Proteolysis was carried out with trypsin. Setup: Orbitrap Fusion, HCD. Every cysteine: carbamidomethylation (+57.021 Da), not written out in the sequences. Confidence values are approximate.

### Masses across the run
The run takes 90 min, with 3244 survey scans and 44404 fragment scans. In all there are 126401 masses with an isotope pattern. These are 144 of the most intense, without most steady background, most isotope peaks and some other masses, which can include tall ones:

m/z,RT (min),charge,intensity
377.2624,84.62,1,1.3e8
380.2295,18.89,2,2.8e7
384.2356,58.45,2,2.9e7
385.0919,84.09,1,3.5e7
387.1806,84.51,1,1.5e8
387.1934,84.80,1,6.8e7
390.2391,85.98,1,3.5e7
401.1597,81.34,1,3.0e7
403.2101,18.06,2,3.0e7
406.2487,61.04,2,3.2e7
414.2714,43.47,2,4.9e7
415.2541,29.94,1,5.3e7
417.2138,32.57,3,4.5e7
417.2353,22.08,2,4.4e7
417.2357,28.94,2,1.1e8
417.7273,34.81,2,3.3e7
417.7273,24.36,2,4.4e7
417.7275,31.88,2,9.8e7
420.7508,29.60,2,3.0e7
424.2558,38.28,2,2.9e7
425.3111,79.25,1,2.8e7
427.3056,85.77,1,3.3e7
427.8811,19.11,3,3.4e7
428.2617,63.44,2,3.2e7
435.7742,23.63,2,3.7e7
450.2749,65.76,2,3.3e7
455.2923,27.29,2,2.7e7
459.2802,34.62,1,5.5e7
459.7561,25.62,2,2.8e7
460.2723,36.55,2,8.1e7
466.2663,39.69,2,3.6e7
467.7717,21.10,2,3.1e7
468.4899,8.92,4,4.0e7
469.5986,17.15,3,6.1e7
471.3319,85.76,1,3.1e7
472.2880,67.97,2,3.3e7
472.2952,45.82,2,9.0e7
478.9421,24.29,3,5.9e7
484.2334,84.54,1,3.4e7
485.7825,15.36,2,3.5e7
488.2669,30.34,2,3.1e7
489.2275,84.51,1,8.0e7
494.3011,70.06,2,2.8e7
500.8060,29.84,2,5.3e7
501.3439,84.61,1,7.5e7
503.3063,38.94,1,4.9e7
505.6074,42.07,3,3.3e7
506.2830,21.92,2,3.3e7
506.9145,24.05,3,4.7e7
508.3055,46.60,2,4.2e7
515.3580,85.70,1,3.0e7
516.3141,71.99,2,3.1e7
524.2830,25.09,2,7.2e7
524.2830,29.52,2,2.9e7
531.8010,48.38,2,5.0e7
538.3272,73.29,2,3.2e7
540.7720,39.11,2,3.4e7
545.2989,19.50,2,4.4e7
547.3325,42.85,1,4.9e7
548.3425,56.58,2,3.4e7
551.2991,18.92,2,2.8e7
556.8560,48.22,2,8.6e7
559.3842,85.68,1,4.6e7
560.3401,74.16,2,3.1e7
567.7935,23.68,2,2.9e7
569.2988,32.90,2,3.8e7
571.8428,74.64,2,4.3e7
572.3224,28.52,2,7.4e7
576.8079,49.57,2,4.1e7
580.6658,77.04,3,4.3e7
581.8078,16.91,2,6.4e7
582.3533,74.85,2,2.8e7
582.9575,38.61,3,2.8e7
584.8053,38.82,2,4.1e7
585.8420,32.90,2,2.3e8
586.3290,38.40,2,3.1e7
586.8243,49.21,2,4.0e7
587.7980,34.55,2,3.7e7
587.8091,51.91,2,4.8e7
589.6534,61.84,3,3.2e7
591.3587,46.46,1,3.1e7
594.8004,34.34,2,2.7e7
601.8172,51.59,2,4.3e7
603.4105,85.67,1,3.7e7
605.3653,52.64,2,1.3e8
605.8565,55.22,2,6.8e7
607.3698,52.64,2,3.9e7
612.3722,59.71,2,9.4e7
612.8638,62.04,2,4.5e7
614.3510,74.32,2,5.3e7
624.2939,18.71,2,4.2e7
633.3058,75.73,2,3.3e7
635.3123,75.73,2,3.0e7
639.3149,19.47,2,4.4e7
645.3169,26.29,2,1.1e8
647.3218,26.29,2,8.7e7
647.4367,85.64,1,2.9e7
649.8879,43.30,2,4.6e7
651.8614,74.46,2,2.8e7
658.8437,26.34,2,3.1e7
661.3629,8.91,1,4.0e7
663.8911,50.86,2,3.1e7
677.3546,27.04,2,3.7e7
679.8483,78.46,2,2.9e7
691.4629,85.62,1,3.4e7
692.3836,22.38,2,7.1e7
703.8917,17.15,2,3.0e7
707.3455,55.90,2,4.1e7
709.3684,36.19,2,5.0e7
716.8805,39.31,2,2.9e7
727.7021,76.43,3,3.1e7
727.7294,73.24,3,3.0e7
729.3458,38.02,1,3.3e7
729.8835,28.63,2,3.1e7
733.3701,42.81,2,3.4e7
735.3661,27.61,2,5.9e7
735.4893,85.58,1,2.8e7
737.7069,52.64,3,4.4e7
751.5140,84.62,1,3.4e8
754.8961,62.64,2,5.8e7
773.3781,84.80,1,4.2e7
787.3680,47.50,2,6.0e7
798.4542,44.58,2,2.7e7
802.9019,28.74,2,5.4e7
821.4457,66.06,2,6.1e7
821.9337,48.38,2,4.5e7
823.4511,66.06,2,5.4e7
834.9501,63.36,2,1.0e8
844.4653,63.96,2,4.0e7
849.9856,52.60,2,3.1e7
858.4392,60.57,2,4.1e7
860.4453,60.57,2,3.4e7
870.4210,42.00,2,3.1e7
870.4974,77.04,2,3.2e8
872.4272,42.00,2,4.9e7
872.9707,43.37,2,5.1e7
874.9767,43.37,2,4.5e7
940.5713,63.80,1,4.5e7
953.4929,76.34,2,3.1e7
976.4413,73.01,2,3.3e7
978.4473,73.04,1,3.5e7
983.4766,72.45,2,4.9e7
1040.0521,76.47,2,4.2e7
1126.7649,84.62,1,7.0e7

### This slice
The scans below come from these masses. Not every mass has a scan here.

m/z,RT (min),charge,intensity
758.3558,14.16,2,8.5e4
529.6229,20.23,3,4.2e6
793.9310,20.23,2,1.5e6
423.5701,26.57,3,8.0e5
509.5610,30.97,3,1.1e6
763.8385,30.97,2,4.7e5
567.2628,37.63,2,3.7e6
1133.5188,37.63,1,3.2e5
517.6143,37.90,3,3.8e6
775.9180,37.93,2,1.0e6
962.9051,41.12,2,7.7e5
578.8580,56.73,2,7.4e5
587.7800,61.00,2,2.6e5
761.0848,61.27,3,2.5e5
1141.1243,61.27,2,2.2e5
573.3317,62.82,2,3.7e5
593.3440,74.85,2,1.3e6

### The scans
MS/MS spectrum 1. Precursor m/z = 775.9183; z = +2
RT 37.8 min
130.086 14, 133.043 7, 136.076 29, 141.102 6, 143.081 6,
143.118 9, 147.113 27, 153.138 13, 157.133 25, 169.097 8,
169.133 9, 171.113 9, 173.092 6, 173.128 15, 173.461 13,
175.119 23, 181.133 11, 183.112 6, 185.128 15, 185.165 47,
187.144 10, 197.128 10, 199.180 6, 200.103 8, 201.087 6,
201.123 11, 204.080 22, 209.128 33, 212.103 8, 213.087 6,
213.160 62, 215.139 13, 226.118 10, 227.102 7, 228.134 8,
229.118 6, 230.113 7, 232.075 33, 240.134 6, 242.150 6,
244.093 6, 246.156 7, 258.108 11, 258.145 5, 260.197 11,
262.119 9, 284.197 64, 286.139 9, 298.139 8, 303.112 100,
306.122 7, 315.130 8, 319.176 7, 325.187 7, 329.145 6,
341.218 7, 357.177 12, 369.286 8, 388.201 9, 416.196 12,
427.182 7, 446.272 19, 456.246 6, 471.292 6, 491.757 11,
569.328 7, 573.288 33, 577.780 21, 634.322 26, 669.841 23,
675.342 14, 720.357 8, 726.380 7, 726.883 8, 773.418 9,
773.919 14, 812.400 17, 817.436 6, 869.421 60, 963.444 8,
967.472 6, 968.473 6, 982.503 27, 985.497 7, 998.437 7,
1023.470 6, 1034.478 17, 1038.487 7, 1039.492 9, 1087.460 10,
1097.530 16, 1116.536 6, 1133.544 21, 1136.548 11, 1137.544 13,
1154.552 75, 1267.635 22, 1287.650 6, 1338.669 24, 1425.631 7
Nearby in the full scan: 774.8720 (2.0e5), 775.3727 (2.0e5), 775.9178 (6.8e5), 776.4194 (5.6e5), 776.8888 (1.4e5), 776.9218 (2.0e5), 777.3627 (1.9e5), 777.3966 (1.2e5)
Leading candidate: VLAIGDIGHNDSIAR
Estimated probability: 99%
Lower-ranked matches: none
Annotation: [(175.119, "y1+"), (246.156, "y2+"), (446.272, "y4+"), (675.342, "y6+"), (812.400, "y7+"), (869.421, "y8+"), (982.503, "y9+"), (491.757, "y9++"), (1097.530, "y10+"), (1154.552, "y11+"), (577.780, "y11++"), (1267.635, "y12+"), (634.322, "y12++"), (1338.669, "y13+"), (669.841, "y13++"), (726.380, "y14++"), (213.160, "b2+"), (284.197, "b3+"), (569.328, "b6+"), (1136.548, "y11-H2O+"), (185.165, "a2+"), (143.118, "int(IG-CO)"), (157.133, "int(LA-CO)"), (171.113, "int(IG)"), (173.128, "int(SI-CO)"), (183.112, "int(SI-H2O)"), (185.128, "int(LA)"), (201.123, "int(SI)"), (229.118, "int(DI)"), (242.150, "int(AIG)"), (286.139, "int(IGD)"), (357.177, "int(AIGD)"), (726.883, "y14++ iso1"), (1137.544, "y11-H2O+ iso1")]

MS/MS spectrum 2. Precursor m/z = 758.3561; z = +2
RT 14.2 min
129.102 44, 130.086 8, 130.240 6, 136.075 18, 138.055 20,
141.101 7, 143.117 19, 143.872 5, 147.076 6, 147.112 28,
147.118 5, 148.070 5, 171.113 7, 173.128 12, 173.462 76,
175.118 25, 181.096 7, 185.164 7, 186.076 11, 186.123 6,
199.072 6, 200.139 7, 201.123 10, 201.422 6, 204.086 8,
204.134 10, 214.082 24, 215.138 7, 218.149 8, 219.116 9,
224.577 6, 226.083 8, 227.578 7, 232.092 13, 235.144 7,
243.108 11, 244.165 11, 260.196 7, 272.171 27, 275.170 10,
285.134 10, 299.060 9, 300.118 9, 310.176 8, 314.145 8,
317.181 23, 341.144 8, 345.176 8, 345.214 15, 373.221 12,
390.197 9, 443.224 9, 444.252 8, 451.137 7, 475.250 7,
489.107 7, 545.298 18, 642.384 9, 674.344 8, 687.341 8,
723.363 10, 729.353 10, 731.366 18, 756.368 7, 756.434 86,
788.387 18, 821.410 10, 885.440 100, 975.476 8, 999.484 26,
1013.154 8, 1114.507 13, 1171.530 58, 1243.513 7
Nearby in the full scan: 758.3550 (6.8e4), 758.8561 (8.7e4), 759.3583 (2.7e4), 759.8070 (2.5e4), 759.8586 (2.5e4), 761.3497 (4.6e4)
Leading candidate: SSGIGDNPGGETATPR
Estimated probability: 99%
Lower-ranked matches: none
Annotation: [(175.118, "y1+"), (272.171, "y2+"), (373.221, "y3+"), (444.252, "y4+"), (545.298, "y5+"), (674.344, "y6+"), (731.366, "y7+"), (788.387, "y8+"), (885.440, "y9+"), (443.224, "y9++"), (999.484, "y10+"), (1114.507, "y11+"), (1171.530, "y12+"), (232.092, "b3+"), (345.176, "b4+"), (214.082, "b3-H2O+"), (147.076, "a2+"), (317.181, "a4+"), (341.144, "int(PGGE)")]

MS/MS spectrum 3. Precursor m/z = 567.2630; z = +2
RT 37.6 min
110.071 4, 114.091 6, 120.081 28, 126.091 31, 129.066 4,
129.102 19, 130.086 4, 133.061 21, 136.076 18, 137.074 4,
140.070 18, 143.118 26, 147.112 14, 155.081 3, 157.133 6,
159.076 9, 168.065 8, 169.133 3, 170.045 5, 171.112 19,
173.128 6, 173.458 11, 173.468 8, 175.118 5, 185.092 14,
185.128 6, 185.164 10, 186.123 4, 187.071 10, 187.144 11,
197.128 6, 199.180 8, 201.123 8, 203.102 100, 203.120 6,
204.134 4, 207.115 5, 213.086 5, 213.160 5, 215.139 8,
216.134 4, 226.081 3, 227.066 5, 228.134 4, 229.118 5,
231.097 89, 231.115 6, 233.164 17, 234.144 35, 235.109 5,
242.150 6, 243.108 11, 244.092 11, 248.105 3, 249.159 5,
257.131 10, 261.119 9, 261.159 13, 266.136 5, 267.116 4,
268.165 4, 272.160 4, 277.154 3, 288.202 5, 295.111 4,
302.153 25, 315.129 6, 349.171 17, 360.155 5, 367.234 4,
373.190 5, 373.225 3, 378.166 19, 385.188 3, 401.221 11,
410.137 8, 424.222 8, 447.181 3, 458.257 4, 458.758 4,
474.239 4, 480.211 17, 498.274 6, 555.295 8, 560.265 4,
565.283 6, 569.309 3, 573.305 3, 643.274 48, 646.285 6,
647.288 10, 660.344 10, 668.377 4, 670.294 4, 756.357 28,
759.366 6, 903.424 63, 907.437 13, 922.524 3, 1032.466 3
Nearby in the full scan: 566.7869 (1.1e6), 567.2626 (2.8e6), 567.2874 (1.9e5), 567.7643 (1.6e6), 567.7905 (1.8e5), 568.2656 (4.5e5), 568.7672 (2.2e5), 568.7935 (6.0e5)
Leading candidate: TEFLYMDSK
Estimated probability: 99%
Lower-ranked matches: none
Annotation: [(147.112, "y1+"), (234.144, "y2+"), (349.171, "y3+"), (480.211, "y4+"), (643.274, "y5+"), (756.357, "y6+"), (903.424, "y7+"), (1032.466, "y8+"), (231.097, "b2+"), (378.166, "b3+"), (129.102, "y1-H2O+"), (130.086, "y1-NH3+"), (216.134, "y2-H2O+"), (213.086, "b2-H2O+"), (360.155, "b3-H2O+"), (203.102, "a2+"), (233.164, "int(FL-CO)"), (249.159, "int(LY-CO)"), (261.159, "int(FL)"), (267.116, "int(YM-CO)"), (277.154, "int(LY)"), (295.111, "int(YM)"), (410.137, "int(YMD)"), (424.222, "int(FLY)"), (120.081, "imm. F"), (136.076, "imm. Y")]

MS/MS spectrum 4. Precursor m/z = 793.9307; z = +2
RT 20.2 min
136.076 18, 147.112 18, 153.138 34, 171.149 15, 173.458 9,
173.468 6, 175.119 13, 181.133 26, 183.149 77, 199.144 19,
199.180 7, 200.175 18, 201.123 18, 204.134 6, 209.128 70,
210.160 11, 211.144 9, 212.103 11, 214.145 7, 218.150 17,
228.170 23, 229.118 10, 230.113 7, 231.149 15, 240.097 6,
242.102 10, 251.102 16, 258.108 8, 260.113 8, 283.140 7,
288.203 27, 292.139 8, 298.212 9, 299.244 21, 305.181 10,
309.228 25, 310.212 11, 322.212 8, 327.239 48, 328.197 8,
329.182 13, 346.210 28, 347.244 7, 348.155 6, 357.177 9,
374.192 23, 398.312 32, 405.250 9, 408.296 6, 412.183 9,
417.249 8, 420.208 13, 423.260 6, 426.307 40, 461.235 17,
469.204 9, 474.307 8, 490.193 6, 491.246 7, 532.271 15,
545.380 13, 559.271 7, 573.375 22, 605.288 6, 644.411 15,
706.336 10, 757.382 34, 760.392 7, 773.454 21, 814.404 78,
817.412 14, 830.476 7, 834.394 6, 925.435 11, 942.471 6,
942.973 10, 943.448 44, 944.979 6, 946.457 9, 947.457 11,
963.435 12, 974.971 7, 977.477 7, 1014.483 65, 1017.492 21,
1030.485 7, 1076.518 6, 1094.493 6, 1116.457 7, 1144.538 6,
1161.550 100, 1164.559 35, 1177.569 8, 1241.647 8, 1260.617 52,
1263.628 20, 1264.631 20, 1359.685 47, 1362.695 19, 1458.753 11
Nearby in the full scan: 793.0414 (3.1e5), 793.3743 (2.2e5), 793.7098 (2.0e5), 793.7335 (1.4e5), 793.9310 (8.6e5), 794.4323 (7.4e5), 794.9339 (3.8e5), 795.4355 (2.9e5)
Leading candidate: KVVVFAEGPQADQAK
Estimated probability: 99%
Lower-ranked matches: none
Annotation: [(147.112, "y1+"), (218.150, "y2+"), (346.210, "y3+"), (461.235, "y4+"), (532.271, "y5+"), (757.382, "y7+"), (814.404, "y8+"), (943.448, "y9+"), (1014.483, "y10+"), (1161.550, "y11+"), (1260.617, "y12+"), (1359.685, "y13+"), (1458.753, "y14+"), (228.170, "b2+"), (327.239, "b3+"), (426.307, "b4+"), (573.375, "b5+"), (644.411, "b6+"), (773.454, "b7+"), (830.476, "b8+"), (1241.647, "b12+"), (201.123, "y2-NH3+"), (328.197, "y3-H2O+"), (329.182, "y3-NH3+"), (925.435, "y9-H2O+"), (210.160, "b2-H2O+"), (211.144, "b2-NH3+"), (309.228, "b3-H2O+"), (310.212, "b3-NH3+"), (408.296, "b4-H2O+"), (200.175, "a2+"), (299.244, "a3+"), (398.312, "a4+"), (545.380, "a5+"), (171.149, "int(VV-CO)"), (199.144, "int(VV)"), (240.097, "int(AEG-H2O)"), (258.108, "int(AEG)"), (283.140, "int(GPQ)"), (298.212, "int(VVV)"), (348.155, "int(FAE)"), (412.183, "int(EGPQ)"), (417.249, "int(VVFA)")]

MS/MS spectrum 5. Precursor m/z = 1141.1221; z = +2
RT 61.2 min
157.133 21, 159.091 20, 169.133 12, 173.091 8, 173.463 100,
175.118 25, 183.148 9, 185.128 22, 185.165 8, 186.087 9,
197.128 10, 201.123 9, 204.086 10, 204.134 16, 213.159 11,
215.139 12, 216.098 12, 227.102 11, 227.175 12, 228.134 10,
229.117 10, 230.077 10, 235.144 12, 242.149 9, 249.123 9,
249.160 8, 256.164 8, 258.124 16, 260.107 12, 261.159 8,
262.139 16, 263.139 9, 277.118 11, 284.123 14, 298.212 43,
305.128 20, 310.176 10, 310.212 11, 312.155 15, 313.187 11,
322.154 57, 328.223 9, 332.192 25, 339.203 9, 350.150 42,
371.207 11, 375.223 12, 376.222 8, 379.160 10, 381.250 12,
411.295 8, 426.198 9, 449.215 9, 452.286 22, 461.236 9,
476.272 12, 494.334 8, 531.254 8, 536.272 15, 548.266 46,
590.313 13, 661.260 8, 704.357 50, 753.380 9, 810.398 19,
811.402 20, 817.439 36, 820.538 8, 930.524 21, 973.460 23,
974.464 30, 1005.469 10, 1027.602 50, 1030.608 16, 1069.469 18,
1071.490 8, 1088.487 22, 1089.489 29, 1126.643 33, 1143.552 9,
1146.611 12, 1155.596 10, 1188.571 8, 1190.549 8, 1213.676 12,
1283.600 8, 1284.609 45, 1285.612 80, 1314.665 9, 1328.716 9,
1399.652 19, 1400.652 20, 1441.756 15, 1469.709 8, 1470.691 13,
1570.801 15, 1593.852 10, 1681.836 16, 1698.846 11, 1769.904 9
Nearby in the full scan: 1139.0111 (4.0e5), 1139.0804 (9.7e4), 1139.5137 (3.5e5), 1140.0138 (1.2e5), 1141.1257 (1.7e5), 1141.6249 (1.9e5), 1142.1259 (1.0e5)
Leading candidate: AILLTAQENNSPVILGVSEGAGK
Estimated probability: 99%
Lower-ranked matches: none
Annotation: [(204.134, "y2+"), (332.192, "y4+"), (461.236, "y5+"), (548.266, "y6+"), (704.357, "y8+"), (817.439, "y9+"), (930.524, "y10+"), (1126.643, "y12+"), (1213.676, "y13+"), (1441.756, "y15+"), (1570.801, "y16+"), (1769.904, "y18+"), (185.128, "b2+"), (298.212, "b3+"), (411.295, "b4+"), (1155.596, "b11+"), (1681.836, "y17-NH3+"), (494.334, "b5-H2O+"), (157.133, "a2+"), (186.087, "int(GAG)"), (310.212, "int(PVI)"), (328.223, "int(LLT)")]

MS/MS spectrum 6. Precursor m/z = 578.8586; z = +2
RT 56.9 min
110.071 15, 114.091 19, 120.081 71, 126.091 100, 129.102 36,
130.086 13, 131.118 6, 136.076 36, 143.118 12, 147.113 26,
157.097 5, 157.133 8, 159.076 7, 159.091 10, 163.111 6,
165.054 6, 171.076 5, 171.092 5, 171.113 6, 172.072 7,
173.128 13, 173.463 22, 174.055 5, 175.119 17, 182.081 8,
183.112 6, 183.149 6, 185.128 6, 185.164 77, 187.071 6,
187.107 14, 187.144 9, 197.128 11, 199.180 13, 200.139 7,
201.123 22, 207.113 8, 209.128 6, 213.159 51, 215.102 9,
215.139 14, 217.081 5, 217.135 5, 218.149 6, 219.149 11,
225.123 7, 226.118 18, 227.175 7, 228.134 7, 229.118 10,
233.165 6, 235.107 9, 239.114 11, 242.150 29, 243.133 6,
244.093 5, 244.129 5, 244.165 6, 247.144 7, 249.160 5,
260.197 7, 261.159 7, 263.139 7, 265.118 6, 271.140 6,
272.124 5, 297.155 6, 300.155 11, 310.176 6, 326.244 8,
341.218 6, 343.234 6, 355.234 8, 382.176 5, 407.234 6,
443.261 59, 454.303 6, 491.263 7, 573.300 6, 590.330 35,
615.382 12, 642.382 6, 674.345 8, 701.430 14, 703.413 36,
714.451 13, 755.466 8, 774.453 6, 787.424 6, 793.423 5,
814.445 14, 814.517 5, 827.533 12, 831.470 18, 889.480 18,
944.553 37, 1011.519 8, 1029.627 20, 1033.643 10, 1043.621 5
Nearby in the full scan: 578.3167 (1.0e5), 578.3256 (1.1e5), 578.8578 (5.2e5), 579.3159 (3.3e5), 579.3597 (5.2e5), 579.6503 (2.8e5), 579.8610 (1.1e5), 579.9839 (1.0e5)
Leading candidate: IVLQLFPQAK
Estimated probability: 99%
Lower-ranked matches: none
Annotation: [(147.113, "y1+"), (218.149, "y2+"), (443.261, "y4+"), (590.330, "y5+"), (703.413, "y6+"), (831.470, "y7+"), (944.553, "y8+"), (1043.621, "y9+"), (213.159, "b2+"), (326.244, "b3+"), (454.303, "b4+"), (714.451, "b6+"), (129.102, "y1-H2O+"), (130.086, "y1-NH3+"), (200.139, "y2-H2O+"), (201.123, "y2-NH3+"), (573.300, "y5-NH3+"), (814.445, "y7-NH3+"), (185.164, "a2+"), (297.155, "int(PQA)"), (341.218, "int(VLQ)"), (355.234, "int(LQL)"), (120.081, "imm. F")]

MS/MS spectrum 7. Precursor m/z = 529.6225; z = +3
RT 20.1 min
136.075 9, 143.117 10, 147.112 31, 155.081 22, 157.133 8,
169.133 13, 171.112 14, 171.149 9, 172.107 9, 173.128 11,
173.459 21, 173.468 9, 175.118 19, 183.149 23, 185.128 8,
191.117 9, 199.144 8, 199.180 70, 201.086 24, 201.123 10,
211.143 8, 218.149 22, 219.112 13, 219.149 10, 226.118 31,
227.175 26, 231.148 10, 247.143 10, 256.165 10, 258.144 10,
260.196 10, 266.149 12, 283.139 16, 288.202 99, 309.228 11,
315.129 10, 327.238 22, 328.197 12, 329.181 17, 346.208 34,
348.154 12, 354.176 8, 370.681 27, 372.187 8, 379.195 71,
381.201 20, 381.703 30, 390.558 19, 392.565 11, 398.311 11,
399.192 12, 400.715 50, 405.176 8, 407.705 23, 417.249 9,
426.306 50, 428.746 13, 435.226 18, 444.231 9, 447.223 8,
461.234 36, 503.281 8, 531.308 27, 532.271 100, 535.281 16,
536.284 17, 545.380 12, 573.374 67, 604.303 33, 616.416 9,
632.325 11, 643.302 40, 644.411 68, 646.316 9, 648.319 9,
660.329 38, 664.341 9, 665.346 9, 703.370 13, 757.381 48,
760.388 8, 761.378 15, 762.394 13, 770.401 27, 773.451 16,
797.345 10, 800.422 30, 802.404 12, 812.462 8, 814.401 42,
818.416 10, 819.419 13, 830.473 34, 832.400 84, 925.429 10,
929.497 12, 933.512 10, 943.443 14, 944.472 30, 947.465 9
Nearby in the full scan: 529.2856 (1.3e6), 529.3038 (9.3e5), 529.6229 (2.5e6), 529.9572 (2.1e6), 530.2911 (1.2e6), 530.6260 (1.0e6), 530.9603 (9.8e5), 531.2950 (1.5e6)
The same neutral mass as scan 4, in a different charge state and at about the same time. Recurring here: that scan's y1+, y2+, y3+, y4+, y5+, y7+, y8+ and y9+.
Leading candidate: KVVVFAEGPQADQAK
Estimated probability: 99%
Lower-ranked matches: none
Annotation: [(147.112, "y1+"), (218.149, "y2+"), (346.208, "y3+"), (461.234, "y4+"), (532.271, "y5+"), (660.329, "y6+"), (757.381, "y7+"), (379.195, "y7++"), (814.401, "y8+"), (407.705, "y8++"), (943.443, "y9+"), (327.238, "b3+"), (426.306, "b4+"), (573.374, "b5+"), (644.411, "b6+"), (773.451, "b7+"), (830.473, "b8+"), (201.123, "y2-NH3+"), (328.197, "y3-H2O+"), (329.181, "y3-NH3+"), (643.302, "y6-NH3+"), (370.681, "y7-NH3++"), (399.192, "y8-NH3++"), (925.429, "y9-H2O+"), (211.143, "b2-NH3+"), (309.228, "b3-H2O+"), (812.462, "b8-H2O+"), (398.311, "a4+"), (545.380, "a5+"), (616.416, "a6+"), (155.081, "int(GP)"), (171.149, "int(VV-CO)"), (191.117, "int(FA-CO)"), (199.144, "int(VV)"), (201.086, "int(AE)"), (219.112, "int(FA)"), (219.149, "int(VF-CO)"), (226.118, "int(PQ)"), (247.143, "int(VF)"), (283.139, "int(GPQ)"), (315.129, "int(QAD)"), (348.154, "int(FAE)"), (354.176, "int(GPQA)"), (405.176, "int(FAEG)"), (417.249, "int(VVFA)"), (447.223, "int(VFAE)")]

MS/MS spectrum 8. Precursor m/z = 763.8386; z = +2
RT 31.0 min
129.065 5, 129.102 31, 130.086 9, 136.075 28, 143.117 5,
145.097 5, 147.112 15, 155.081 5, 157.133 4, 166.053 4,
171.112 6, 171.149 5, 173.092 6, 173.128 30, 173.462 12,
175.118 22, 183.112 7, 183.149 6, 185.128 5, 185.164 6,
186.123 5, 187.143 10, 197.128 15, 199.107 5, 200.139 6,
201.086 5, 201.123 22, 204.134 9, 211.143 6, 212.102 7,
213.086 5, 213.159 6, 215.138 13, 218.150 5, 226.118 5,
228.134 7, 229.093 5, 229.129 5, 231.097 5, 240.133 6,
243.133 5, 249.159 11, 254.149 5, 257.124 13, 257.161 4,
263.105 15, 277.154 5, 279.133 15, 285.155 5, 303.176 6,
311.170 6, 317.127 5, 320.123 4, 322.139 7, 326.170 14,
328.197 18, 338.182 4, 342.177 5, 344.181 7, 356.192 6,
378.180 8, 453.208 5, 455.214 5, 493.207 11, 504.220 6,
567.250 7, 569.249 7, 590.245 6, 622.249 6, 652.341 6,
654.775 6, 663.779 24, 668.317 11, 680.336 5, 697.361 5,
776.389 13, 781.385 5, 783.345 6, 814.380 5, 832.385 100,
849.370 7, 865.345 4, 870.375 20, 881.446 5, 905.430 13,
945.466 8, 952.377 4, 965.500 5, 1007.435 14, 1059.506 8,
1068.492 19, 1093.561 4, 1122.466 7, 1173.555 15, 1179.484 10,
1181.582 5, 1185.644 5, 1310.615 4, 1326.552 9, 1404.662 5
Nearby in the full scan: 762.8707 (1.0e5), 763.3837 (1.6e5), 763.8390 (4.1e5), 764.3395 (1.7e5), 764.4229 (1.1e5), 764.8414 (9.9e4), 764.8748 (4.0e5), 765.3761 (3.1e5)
Leading candidate: SIFGDHSDVYACR
Estimated probability: 99%
Lower-ranked matches: none
Annotation: [(175.118, "y1+"), (569.249, "y4+"), (668.317, "y5+"), (783.345, "y6+"), (870.375, "y7+"), (1007.435, "y8+"), (504.220, "y8++"), (1122.466, "y9+"), (1179.484, "y10+"), (590.245, "y10++"), (1326.552, "y11+"), (663.779, "y11++"), (201.123, "b2+"), (654.775, "y11-H2O++"), (183.112, "b2-H2O+"), (173.128, "a2+"), (320.123, "int(FGD)"), (136.075, "imm. Y")]

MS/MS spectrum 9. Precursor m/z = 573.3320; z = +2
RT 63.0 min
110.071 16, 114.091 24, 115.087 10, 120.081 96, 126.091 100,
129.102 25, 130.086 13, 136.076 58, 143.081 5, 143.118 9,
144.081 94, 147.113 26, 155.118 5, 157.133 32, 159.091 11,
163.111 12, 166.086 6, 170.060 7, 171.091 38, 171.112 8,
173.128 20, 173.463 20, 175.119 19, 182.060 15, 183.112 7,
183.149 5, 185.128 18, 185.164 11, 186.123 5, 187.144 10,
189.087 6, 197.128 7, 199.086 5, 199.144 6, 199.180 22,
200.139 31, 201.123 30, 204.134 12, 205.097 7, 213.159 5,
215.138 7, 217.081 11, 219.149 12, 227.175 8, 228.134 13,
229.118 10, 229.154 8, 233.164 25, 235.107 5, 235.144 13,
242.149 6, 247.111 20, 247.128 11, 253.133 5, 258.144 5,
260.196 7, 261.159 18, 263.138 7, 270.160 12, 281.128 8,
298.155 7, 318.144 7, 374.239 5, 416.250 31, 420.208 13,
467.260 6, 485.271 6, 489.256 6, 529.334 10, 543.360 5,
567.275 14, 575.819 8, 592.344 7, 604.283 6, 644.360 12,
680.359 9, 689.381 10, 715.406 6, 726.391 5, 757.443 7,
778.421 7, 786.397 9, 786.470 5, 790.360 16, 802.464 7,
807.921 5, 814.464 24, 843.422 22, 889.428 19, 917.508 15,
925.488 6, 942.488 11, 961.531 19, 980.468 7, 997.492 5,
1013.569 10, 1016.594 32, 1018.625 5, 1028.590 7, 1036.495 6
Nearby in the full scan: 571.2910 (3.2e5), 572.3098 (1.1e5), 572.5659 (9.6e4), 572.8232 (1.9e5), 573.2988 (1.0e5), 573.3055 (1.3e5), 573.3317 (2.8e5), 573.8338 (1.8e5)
Leading candidate: ALFGLDIPATK
Estimated probability: 98%
Lower-ranked matches: none
Annotation: [(147.113, "y1+"), (416.250, "y4+"), (529.334, "y5+"), (644.360, "y6+"), (757.443, "y7+"), (814.464, "y8+"), (961.531, "y9+"), (185.128, "b2+"), (129.102, "y1-H2O+"), (130.086, "y1-NH3+"), (157.133, "a2+"), (120.081, "imm. F")]

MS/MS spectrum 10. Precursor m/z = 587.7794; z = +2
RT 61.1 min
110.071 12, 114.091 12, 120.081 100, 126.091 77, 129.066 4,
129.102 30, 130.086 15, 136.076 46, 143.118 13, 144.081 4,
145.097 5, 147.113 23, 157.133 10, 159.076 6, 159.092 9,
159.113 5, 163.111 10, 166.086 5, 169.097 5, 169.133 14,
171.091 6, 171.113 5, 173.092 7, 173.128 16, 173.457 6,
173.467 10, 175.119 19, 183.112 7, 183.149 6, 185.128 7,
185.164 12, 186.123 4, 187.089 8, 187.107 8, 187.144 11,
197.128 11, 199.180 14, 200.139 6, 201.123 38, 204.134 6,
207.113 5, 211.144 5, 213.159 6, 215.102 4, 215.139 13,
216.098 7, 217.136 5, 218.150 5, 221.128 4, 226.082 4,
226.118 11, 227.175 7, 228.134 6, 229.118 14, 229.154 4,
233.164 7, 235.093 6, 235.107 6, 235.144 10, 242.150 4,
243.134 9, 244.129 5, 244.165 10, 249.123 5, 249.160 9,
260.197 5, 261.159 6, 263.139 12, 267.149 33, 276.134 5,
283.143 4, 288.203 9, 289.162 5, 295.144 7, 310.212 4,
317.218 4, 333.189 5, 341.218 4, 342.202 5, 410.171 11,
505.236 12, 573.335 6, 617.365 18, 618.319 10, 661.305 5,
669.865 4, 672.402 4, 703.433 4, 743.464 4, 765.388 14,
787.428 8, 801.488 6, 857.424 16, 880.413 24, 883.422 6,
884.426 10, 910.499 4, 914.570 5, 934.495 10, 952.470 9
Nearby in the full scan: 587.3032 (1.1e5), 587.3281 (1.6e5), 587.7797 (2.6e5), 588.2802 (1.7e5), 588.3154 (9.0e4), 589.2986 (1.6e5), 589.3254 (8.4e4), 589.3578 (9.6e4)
Leading candidate: FFDFLSENR
Estimated probability: 99%
Lower-ranked matches: none
Annotation: [(175.119, "y1+"), (289.162, "y2+"), (505.236, "y4+"), (618.319, "y5+"), (765.388, "y6+"), (880.413, "y7+"), (295.144, "b2+"), (410.171, "b3+"), (267.149, "a2+"), (120.081, "imm. F")]

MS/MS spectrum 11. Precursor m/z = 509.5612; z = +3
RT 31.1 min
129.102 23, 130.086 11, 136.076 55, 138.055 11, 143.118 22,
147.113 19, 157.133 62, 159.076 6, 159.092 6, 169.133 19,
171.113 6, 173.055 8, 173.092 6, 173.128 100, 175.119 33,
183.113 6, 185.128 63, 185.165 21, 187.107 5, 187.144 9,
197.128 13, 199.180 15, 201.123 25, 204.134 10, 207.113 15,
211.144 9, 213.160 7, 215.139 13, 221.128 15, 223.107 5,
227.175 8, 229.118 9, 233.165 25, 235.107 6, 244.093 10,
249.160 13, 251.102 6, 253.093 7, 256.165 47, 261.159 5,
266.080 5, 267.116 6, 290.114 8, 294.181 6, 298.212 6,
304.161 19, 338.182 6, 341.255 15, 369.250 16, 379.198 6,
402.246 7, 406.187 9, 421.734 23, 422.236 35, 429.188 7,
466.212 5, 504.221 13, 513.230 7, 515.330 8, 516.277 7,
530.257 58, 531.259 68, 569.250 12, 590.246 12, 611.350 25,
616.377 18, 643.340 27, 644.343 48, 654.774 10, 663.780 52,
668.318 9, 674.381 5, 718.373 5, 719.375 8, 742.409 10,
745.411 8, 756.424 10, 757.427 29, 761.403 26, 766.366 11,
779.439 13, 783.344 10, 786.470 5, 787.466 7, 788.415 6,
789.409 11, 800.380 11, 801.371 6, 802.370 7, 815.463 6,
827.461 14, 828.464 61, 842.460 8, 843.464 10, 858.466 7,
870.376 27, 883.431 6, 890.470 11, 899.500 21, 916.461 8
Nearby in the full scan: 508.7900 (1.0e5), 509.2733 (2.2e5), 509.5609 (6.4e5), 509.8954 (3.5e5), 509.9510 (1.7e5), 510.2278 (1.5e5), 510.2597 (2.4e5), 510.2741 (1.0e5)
The same neutral mass as scan 8, at another charge and at about the same time. Recurring here: scan 8's y1+, y4+, y5+, y6+, y7+, y8++, y10++ and y11++.
Leading candidate: SIFGDHSDVYACR
Estimated probability: 99%
Lower-ranked matches: none
Annotation: [(175.119, "y1+"), (406.187, "y3+"), (569.250, "y4+"), (668.318, "y5+"), (783.344, "y6+"), (870.376, "y7+"), (504.221, "y8++"), (590.246, "y10++"), (663.780, "y11++"), (201.123, "b2+"), (654.774, "y11-H2O++"), (183.113, "b2-H2O+"), (173.128, "a2+"), (136.076, "imm. Y")]

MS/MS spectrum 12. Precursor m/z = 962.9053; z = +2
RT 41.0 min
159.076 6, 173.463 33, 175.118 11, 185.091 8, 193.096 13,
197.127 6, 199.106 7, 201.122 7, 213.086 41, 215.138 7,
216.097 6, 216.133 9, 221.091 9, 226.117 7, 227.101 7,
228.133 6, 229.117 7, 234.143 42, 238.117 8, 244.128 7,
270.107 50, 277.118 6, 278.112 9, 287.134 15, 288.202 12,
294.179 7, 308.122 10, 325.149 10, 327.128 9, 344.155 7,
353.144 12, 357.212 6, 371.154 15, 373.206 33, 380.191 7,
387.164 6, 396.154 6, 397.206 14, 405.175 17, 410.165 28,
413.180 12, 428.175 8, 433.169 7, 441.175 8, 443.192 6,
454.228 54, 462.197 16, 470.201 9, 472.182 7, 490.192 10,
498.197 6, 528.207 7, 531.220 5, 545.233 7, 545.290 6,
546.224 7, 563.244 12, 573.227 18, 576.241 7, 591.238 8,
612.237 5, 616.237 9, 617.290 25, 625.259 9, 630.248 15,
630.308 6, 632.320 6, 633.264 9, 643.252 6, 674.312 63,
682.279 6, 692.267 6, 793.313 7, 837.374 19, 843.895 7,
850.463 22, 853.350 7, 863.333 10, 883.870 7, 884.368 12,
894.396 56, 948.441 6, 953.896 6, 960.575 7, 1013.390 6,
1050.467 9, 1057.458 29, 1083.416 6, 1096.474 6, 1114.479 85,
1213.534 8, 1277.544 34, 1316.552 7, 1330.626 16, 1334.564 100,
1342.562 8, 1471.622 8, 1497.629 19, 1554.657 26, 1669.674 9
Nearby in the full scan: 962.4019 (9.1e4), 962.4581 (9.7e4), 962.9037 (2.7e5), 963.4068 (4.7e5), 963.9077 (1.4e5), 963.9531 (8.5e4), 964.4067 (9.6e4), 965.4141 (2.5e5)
Leading candidate: TGPDGYGYGYGYGYGYSK
Estimated probability: 99%
Lower-ranked matches: none
Annotation: [(234.143, "y2+"), (397.206, "y3+"), (454.228, "y4+"), (617.290, "y5+"), (674.312, "y6+"), (837.374, "y7+"), (894.396, "y8+"), (1057.458, "y9+"), (1114.479, "y10+"), (1277.544, "y11+"), (1334.564, "y12+"), (1497.629, "y13+"), (1554.657, "y14+"), (1669.674, "y15+"), (883.870, "y16++"), (159.076, "b2+"), (371.154, "b4+"), (428.175, "b5+"), (591.238, "b6+"), (216.133, "y2-H2O+"), (1096.474, "y10-H2O+"), (1316.552, "y12-H2O+"), (238.117, "b3-H2O+"), (353.144, "b4-H2O+"), (410.165, "b5-H2O+"), (573.227, "b6-H2O+"), (630.248, "b7-H2O+"), (793.313, "b8-H2O+"), (1013.390, "b10-H2O+"), (228.133, "a3+"), (563.244, "a6+"), (953.896, "parent-H2O++"), (185.091, "int(PD-CO)"), (193.096, "int(GY-CO)"), (213.086, "int(PD)"), (221.091, "int(GY)"), (270.107, "int(GPD)"), (278.112, "int(GYG)"), (308.122, "int(GYS)"), (327.128, "int(GPDG)"), (433.169, "int(PDGY)"), (441.175, "int(GYGY)"), (490.192, "int(PDGYG)"), (884.368, "y16++ iso1")]

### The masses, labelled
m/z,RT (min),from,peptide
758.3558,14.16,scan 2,SSGIGDNPGGETATPR
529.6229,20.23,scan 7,KVVVFAEGPQADQAK
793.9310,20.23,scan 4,KVVVFAEGPQADQAK
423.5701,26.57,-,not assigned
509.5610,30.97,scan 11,SIFGDHSDVYACR
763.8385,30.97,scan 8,SIFGDHSDVYACR
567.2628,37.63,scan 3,TEFLYMDSK
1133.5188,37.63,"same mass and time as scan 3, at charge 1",TEFLYMDSK
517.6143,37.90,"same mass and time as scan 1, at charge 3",VLAIGDIGHNDSIAR
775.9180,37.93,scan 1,VLAIGDIGHNDSIAR
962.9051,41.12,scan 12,TGPDGYGYGYGYGYGYSK
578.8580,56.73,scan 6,IVLQLFPQAK
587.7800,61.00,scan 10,FFDFLSENR
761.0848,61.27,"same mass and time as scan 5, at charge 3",AILLTAQENNSPVILGVSEGAGK
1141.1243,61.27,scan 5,AILLTAQENNSPVILGVSEGAGK
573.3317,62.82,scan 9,ALFGLDIPATK
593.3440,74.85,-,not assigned